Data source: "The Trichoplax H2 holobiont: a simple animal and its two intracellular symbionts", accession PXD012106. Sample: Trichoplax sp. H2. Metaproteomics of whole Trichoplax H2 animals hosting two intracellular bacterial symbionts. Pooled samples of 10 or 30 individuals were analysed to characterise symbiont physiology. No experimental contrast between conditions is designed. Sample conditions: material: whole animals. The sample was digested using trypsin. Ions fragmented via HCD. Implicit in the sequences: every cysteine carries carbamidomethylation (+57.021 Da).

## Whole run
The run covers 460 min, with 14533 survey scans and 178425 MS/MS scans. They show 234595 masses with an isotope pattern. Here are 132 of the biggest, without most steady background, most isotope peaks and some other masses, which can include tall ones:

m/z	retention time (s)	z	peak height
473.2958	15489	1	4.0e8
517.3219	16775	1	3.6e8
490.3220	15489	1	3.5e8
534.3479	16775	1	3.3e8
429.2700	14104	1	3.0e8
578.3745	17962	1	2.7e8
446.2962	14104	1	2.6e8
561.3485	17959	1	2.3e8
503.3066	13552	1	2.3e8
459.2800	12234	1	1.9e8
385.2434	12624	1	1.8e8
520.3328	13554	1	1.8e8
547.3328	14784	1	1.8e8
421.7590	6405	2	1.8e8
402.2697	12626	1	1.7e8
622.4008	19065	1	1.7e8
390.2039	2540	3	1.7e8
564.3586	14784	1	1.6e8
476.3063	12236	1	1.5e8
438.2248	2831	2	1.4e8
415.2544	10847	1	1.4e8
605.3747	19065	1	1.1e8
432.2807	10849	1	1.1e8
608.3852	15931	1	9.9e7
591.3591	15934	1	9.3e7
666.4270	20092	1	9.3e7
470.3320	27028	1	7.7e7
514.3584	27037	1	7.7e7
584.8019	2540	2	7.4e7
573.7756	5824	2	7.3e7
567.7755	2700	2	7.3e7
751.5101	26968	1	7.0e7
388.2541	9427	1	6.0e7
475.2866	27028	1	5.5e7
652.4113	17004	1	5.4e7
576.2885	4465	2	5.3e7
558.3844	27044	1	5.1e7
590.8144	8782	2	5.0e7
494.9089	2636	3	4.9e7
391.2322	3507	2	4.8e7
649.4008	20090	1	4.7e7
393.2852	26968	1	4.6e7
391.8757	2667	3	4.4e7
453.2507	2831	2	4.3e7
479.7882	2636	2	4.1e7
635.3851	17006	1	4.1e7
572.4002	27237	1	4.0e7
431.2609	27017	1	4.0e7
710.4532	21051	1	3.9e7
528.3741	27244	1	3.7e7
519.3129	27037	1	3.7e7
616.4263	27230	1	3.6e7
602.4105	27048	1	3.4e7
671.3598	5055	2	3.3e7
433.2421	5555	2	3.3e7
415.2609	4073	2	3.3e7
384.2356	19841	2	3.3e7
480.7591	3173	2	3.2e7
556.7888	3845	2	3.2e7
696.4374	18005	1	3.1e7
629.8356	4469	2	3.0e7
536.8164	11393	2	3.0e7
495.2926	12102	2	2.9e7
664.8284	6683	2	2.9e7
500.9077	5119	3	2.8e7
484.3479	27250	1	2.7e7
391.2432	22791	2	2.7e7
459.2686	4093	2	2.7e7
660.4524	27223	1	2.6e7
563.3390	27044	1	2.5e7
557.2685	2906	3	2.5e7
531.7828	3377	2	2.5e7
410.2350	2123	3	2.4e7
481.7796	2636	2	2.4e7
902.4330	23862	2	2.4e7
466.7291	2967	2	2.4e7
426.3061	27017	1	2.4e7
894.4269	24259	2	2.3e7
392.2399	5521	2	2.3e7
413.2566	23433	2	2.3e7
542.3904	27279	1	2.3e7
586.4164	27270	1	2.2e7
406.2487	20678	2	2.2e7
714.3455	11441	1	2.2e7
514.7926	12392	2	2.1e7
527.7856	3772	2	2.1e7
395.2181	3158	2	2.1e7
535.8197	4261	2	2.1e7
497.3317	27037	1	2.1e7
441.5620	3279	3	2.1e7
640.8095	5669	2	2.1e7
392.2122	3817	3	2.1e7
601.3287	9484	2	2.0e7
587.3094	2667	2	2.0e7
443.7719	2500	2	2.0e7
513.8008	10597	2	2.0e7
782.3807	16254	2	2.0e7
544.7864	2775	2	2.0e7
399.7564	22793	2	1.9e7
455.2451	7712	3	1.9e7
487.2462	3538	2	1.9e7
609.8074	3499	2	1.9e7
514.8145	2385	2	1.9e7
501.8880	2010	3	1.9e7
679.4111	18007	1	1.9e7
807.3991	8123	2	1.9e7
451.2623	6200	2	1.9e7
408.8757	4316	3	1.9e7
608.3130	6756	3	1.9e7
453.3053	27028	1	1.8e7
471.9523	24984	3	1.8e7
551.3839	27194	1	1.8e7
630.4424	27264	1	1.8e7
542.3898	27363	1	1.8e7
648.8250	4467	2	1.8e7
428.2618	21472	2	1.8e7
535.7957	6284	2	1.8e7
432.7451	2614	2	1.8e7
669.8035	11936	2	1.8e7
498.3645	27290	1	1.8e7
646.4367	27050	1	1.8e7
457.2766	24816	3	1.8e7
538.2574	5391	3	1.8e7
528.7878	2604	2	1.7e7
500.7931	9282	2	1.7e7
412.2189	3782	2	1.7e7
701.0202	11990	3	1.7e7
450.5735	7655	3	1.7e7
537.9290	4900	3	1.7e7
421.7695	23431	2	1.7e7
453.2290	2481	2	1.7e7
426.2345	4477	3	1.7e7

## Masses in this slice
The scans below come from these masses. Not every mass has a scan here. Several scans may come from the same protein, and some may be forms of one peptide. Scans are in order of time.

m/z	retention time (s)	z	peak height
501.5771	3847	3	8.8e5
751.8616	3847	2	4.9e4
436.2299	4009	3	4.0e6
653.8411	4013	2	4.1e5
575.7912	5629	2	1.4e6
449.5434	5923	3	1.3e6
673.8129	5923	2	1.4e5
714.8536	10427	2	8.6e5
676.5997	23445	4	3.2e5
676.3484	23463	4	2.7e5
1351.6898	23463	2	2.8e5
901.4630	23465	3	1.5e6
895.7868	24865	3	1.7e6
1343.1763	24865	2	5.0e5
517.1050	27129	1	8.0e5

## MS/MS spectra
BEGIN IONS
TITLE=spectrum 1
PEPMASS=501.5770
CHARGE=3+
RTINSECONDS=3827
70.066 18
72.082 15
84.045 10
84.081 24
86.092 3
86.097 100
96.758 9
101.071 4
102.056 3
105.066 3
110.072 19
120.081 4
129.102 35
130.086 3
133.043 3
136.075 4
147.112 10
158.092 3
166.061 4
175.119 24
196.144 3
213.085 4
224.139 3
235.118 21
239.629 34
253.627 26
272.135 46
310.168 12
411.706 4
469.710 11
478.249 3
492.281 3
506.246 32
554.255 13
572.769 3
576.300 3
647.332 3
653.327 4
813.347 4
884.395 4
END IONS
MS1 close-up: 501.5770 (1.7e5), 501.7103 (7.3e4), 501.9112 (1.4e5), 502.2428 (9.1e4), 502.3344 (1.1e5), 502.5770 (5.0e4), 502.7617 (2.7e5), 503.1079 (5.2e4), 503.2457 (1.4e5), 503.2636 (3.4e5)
Putative IDs:
#1 RDPHLACVSYER: 0.99
Source protein: Clathrin heavy chain (TRIADDRAFT_51044, B3SAN9, Trichoplax adhaerens)
What each peak is: 175.119 y1 | 554.255 y4 | 653.327 y5 | 813.347 y6 | 884.395 y7 | 272.135 b2 | 506.246 b4 | 253.627 b4++ | 310.168 b5++ | 158.092 y1-NH3 | 478.249 a4 | 213.085 int DP | 235.118 int PH | 70.066 imm P | 72.082 imm V | 84.045 imm E-H2O | 86.097 imm L/I | 102.056 imm E | 110.072 imm H | 133.043 imm C(cam) | 136.075 imm Y

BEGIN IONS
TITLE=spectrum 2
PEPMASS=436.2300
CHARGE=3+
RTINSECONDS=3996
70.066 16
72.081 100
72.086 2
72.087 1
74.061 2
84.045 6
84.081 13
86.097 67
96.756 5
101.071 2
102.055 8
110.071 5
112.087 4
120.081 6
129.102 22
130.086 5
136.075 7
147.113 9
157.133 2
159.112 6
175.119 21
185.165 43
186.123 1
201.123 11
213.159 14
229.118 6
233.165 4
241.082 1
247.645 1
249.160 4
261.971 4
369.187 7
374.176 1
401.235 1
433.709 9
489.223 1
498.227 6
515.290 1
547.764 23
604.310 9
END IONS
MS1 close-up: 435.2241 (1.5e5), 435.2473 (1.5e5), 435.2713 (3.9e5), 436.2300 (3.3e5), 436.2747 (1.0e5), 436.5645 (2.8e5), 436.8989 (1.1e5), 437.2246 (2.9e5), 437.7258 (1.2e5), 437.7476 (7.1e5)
Putative IDs:
#1 VLVEENEYRR: 0.99
Source protein: Clathrin heavy chain (TRIADDRAFT_51044, B3SAN9, Trichoplax adhaerens)
What each peak is: 175.119 y1 | 247.645 y3++ | 369.187 y5++ | 433.709 y6++ | 498.227 y7++ | 547.764 y8++ | 604.310 y9++ | 213.159 b2 | 489.223 y7-H2O++ | 185.165 a2 | 201.123 int VE-CO | 229.118 int VE | 72.081 imm V | 84.045 imm E-H2O | 86.097 imm L/I | 102.055 imm E | 112.087 imm R-NH3 | 136.075 imm Y

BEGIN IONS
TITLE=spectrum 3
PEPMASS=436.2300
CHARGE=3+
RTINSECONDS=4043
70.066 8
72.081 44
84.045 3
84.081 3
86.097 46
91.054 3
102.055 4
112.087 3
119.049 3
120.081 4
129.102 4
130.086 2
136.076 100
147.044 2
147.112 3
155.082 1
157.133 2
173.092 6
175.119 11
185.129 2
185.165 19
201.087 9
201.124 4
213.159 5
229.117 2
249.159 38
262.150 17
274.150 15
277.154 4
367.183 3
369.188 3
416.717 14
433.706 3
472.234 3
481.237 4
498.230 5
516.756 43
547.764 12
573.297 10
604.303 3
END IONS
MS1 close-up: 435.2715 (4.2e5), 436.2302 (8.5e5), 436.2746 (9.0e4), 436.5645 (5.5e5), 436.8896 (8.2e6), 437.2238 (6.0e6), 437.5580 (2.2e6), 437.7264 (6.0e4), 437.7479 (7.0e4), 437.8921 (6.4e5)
The same precursor as scan 2. Shared peaks include that scan's b2, y1, y5++, y6++, y7++, y8++ and y9++.
Putative IDs:
#1 VLVEENEYRR: 0.99
Source protein: Clathrin heavy chain (TRIADDRAFT_51044, B3SAN9, Trichoplax adhaerens)
What each peak is: 175.119 y1 | 369.188 y5++ | 433.706 y6++ | 498.230 y7++ | 547.764 y8++ | 604.303 y9++ | 213.159 b2 | 185.165 a2 | 201.124 int VE-CO | 229.117 int VE | 72.081 imm V | 84.045 imm E-H2O | 86.097 imm L/I | 102.055 imm E | 112.087 imm R-NH3 | 136.076 imm Y

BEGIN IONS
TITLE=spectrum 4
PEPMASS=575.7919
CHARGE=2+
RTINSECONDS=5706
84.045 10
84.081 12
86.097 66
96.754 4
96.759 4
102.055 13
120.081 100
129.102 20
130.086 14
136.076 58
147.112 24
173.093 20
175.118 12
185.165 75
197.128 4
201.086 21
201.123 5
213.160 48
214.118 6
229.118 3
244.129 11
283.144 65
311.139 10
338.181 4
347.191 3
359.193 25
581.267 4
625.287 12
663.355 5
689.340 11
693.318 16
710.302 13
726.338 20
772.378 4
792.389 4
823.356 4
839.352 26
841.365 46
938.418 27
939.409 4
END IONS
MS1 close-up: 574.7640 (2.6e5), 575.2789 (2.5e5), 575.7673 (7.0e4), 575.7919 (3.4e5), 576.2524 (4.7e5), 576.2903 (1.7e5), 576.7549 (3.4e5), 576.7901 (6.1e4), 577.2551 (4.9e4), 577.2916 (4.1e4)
Putative IDs:
#1 VLVEENEYR: 0.99
Source protein: Clathrin heavy chain (TRIADDRAFT_51044, B3SAN9, Trichoplax adhaerens)
What each peak is: 175.118 y1 | 338.181 y2 | 581.267 y4 | 710.302 y5 | 839.352 y6 | 938.418 y7 | 213.160 b2 | 185.165 a2 | 84.045 imm E-H2O | 86.097 imm L/I | 102.055 imm E | 136.076 imm Y

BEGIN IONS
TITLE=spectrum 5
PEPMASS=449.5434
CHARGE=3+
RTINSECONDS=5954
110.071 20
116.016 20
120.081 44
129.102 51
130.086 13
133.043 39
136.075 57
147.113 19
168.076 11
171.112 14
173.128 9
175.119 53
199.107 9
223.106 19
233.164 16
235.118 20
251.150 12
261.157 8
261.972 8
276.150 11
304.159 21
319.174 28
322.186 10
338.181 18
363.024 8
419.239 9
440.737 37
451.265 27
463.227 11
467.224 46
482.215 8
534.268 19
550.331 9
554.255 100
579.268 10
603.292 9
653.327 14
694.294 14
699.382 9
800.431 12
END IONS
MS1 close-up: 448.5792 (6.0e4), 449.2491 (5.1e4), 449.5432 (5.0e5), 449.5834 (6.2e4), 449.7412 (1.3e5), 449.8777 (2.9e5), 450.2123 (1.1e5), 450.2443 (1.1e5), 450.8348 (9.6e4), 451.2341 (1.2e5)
Against scan 1, this peptide measures about 156.10 Da lighter. The peaks in common include scan 1's y1, y4 and y5.
Putative IDs:
#1 DPHLACVSYER: 0.99
Source protein: Clathrin heavy chain (TRIADDRAFT_51044, B3SAN9, Trichoplax adhaerens)
What each peak is: 175.119 y1 | 304.159 y2 | 467.224 y3 | 554.255 y4 | 653.327 y5 | 463.227 b4 | 534.268 b5 | 694.294 b6 | 235.118 int PH | 251.150 int HL | 322.186 int HLA | 419.239 int PHLA | 482.215 int HLAC | 579.268 int PHLAC | 110.071 imm H | 133.043 imm C(cam) | 136.075 imm Y

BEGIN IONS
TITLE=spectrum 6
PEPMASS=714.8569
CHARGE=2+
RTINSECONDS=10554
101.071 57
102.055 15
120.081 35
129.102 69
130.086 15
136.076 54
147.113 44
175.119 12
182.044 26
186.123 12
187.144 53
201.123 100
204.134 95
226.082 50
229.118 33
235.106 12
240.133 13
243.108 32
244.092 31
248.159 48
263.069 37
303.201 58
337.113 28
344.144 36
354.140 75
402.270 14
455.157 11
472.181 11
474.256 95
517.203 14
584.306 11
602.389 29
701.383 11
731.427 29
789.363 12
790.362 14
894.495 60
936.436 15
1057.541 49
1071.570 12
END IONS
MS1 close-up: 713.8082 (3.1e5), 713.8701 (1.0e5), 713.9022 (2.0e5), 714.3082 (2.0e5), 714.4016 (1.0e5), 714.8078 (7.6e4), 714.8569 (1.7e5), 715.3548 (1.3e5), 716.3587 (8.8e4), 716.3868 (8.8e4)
Putative IDs:
#1 ENQYYESLVVGK: 0.99
Source protein: Clathrin heavy chain (TRIADDRAFT_51044, B3SAN9, Trichoplax adhaerens)
What each peak is: 147.113 y1 | 204.134 y2 | 303.201 y3 | 402.270 y4 | 602.389 y6 | 731.427 y7 | 894.495 y8 | 1057.541 y9 | 244.092 b2 | 129.102 y1-H2O | 130.086 y1-NH3 | 186.123 y2-H2O | 584.306 y10-H2O++ | 226.082 b2-H2O | 354.140 b3-H2O | 517.203 b4-H2O | 102.055 a1 | 201.123 int SL | 243.108 int NQ | 101.071 imm Q | 136.076 imm Y

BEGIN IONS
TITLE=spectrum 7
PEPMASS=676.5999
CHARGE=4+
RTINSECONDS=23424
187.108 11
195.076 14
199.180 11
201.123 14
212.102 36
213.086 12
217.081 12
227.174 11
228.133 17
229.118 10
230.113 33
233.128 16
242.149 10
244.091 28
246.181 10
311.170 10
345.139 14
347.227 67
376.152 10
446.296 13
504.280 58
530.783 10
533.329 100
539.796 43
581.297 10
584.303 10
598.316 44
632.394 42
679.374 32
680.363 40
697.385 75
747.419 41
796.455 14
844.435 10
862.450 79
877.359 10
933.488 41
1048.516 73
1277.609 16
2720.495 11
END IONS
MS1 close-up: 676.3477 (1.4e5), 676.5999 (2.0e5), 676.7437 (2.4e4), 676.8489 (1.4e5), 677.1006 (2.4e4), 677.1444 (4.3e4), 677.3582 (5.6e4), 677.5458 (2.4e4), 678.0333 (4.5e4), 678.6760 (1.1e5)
Putative IDs:
#1 QLIDQVVQTALSETQDADDVSVTVK at M+1: 0.99
Source protein: Clathrin heavy chain (TRIADDRAFT_51044, B3SAN9, Trichoplax adhaerens)
What each peak is: 246.181 y2 | 347.227 y3 | 446.296 y4 | 533.329 y5 | 632.394 y6 | 747.419 y7 | 862.450 y8 | 933.488 y9 | 1048.516 y10 | 1277.609 y12 | 242.149 b2 | 598.316 b5 | 697.385 b6 | 796.455 b7 | 844.435 y8-H2O | 581.297 b5-NH3 | 679.374 b6-H2O | 680.363 b6-NH3 | 187.108 int VS | 199.180 int LI-CO | 201.123 int LS | 212.102 int QT-H2O | 217.081 int SE | 227.174 int LI | 228.133 int QV | 229.118 int ID | 230.113 int QT | 244.091 int DQ | 345.139 int TQD

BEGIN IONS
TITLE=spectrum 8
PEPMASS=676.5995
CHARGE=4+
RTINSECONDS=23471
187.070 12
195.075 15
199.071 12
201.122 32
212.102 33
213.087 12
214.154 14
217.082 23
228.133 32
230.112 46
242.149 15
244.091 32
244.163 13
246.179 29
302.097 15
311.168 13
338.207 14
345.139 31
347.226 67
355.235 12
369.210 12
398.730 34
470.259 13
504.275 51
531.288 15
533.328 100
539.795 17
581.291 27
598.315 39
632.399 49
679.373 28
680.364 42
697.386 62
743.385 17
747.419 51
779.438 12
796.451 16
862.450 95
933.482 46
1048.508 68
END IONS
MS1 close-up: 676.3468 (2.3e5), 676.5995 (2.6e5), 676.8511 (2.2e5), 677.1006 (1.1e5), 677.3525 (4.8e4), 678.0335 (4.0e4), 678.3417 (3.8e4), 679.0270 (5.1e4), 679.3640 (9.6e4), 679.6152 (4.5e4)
Putative IDs:
#1 QLIDQVVQTALSETQDADDVSVTVK at M+1: 0.99
Source protein: Clathrin heavy chain (TRIADDRAFT_51044, B3SAN9, Trichoplax adhaerens)
What each peak is: 246.179 y2 | 347.226 y3 | 533.328 y5 | 632.399 y6 | 747.419 y7 | 862.450 y8 | 933.482 y9 | 1048.508 y10 | 242.149 b2 | 355.235 b3 | 470.259 b4 | 598.315 b5 | 697.386 b6 | 796.451 b7 | 338.207 b3-NH3 | 581.291 b5-NH3 | 679.373 b6-H2O | 680.364 b6-NH3 | 214.154 a2 | 187.070 int DA | 199.071 int SE-H2O | 201.122 int LS | 212.102 int QT-H2O | 217.082 int SE | 228.133 int QV | 230.112 int QT | 244.091 int DQ | 302.097 int DAD | 345.139 int TQD

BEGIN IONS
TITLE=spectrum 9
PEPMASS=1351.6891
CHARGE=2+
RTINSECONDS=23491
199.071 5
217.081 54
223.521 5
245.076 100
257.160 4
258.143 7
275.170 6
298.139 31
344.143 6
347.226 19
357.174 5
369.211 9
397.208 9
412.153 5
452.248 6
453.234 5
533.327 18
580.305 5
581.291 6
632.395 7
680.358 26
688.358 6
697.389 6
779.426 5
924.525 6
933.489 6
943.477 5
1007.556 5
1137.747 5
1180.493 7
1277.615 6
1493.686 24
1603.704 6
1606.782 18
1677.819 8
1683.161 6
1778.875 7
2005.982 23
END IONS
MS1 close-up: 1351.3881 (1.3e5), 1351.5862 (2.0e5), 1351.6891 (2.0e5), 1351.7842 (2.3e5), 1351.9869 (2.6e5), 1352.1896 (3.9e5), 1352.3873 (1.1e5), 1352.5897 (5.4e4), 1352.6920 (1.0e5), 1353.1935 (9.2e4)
Putative IDs:
#1 QLIDQVVQTALSETQDADDVSVTVK: 0.90
Source protein: Clathrin heavy chain (TRIADDRAFT_51044, B3SAN9, Trichoplax adhaerens)
What each peak is: 347.226 y3 | 533.327 y5 | 632.395 y6 | 933.489 y9 | 1277.615 y12 | 1493.686 y14 | 1606.782 y15 | 1677.819 y16 | 1778.875 y17 | 2005.982 y19 | 697.389 b6 | 924.525 b8 | 452.248 b4-H2O | 453.234 b4-NH3 | 580.305 b5-H2O | 581.291 b5-NH3 | 680.358 b6-NH3 | 779.426 b7-NH3 | 1007.556 b9-H2O | 199.071 int SE-H2O | 217.081 int SE | 357.174 int IDQ

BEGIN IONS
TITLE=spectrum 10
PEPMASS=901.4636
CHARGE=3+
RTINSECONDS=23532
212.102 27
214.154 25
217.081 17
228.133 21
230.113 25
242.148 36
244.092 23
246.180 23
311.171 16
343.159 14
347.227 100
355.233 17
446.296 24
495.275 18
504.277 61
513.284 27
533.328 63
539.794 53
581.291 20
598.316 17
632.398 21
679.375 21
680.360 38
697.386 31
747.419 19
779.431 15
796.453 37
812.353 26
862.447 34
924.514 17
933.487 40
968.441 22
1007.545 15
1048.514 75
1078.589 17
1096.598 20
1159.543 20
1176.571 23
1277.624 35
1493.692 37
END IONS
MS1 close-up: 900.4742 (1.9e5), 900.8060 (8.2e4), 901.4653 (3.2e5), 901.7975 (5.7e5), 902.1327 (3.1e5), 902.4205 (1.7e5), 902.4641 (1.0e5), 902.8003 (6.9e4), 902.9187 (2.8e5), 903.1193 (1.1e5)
The same neutral mass as scan 9, at another charge. Recurring here: scan 9's b6, b8, y3, y5, y6, y9, y12 and y14.
Putative IDs:
#1 QLIDQVVQTALSETQDADDVSVTVK: 0.99
Source protein: Clathrin heavy chain (TRIADDRAFT_51044, B3SAN9, Trichoplax adhaerens)
What each peak is: 246.180 y2 | 347.227 y3 | 446.296 y4 | 533.328 y5 | 632.398 y6 | 747.419 y7 | 862.447 y8 | 933.487 y9 | 1048.514 y10 | 1176.571 y11 | 1277.624 y12 | 1493.692 y14 | 242.148 b2 | 355.233 b3 | 598.316 b5 | 697.386 b6 | 796.453 b7 | 924.514 b8 | 1096.598 b10 | 1159.543 y11-NH3 | 581.291 b5-NH3 | 679.375 b6-H2O | 680.360 b6-NH3 | 779.431 b7-NH3 | 1007.545 b9-H2O | 1078.589 b10-H2O | 214.154 a2 | 212.102 int QT-H2O | 217.081 int SE | 228.133 int QV | 230.113 int QT | 244.092 int DQ | 343.159 int DQV

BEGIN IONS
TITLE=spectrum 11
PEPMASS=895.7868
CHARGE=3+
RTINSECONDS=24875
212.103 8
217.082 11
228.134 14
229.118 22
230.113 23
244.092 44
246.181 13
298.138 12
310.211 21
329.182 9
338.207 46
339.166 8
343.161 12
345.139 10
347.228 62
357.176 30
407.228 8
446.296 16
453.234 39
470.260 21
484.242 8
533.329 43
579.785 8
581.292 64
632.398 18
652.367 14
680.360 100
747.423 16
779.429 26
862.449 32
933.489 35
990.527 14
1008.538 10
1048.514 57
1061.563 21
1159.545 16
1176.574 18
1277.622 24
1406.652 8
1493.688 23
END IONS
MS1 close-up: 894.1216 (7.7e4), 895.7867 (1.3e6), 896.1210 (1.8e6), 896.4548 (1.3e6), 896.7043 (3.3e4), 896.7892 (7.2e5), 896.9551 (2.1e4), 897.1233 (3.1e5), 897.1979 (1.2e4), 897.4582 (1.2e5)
Against scan 9, the neutral mass is about 17.03 Da lighter. Recurring here: scan 9's y3, y5, y6, y9, y12 and y14. Shifted by that mass: scan 9's b6 to 680.360.
Putative IDs:
#1 (pyro)-QLIDQVVQTALSETQDADDVSVTVK: 0.99
Source protein: Clathrin heavy chain (TRIADDRAFT_51044, B3SAN9, Trichoplax adhaerens)
What each peak is: 246.181 y2 | 347.228 y3 | 446.296 y4 | 533.329 y5 | 632.398 y6 | 747.423 y7 | 862.449 y8 | 933.489 y9 | 1048.514 y10 | 1176.574 y11 | 1277.622 y12 | 1406.652 y13 | 1493.688 y14 | 338.207 b3 | 453.234 b4 | 581.292 b5 | 680.360 b6 | 779.429 b7 | 1008.538 b9 | 1159.545 y11-NH3 | 579.785 y11-H2O++ | 990.527 b9-H2O | 1061.563 b10-H2O | 310.211 a3 | 652.367 a6 | 212.103 int QT-H2O | 217.082 int SE | 228.134 int QV | 229.118 int ID | 230.113 int QT | 244.092 int DQ | 329.182 int VQT | 343.161 int DQV | 345.139 int TQD | 357.176 int IDQ | 470.260 int LIDQ

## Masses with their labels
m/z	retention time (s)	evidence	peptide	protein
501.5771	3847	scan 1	RDPHLACVSYER	Clathrin heavy chain (B3SAN9)
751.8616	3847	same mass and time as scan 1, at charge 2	RDPHLACVSYER	Clathrin heavy chain (B3SAN9)
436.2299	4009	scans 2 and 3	VLVEENEYRR	Clathrin heavy chain (B3SAN9)
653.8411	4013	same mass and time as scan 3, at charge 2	VLVEENEYRR	Clathrin heavy chain (B3SAN9)
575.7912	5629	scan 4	VLVEENEYR	Clathrin heavy chain (B3SAN9)
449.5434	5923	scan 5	DPHLACVSYER	Clathrin heavy chain (B3SAN9)
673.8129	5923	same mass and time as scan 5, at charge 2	DPHLACVSYER	Clathrin heavy chain (B3SAN9)
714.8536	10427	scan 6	ENQYYESLVVGK	Clathrin heavy chain (B3SAN9)
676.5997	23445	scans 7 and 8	QLIDQVVQTALSETQDADDVSVTVK at M+1	Clathrin heavy chain (B3SAN9)
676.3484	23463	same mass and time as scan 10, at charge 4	QLIDQVVQTALSETQDADDVSVTVK	Clathrin heavy chain (B3SAN9)
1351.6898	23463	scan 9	QLIDQVVQTALSETQDADDVSVTVK	Clathrin heavy chain (B3SAN9)
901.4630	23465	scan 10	QLIDQVVQTALSETQDADDVSVTVK	Clathrin heavy chain (B3SAN9)
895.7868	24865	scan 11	(pyro)-QLIDQVVQTALSETQDADDVSVTVK	Clathrin heavy chain (B3SAN9)
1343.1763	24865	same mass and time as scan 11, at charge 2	(pyro)-QLIDQVVQTALSETQDADDVSVTVK	Clathrin heavy chain (B3SAN9)
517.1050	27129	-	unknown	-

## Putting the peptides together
- Scans 1, 2, 3, 4, 5, 6, 7, 8, 9, 10 and 11: 6 peptides of Clathrin heavy chain (TRIADDRAFT_51044, B3SAN9, Trichoplax adhaerens). These scans cover residues 898-909, 914-925 and 961-995 of its 1690 residues.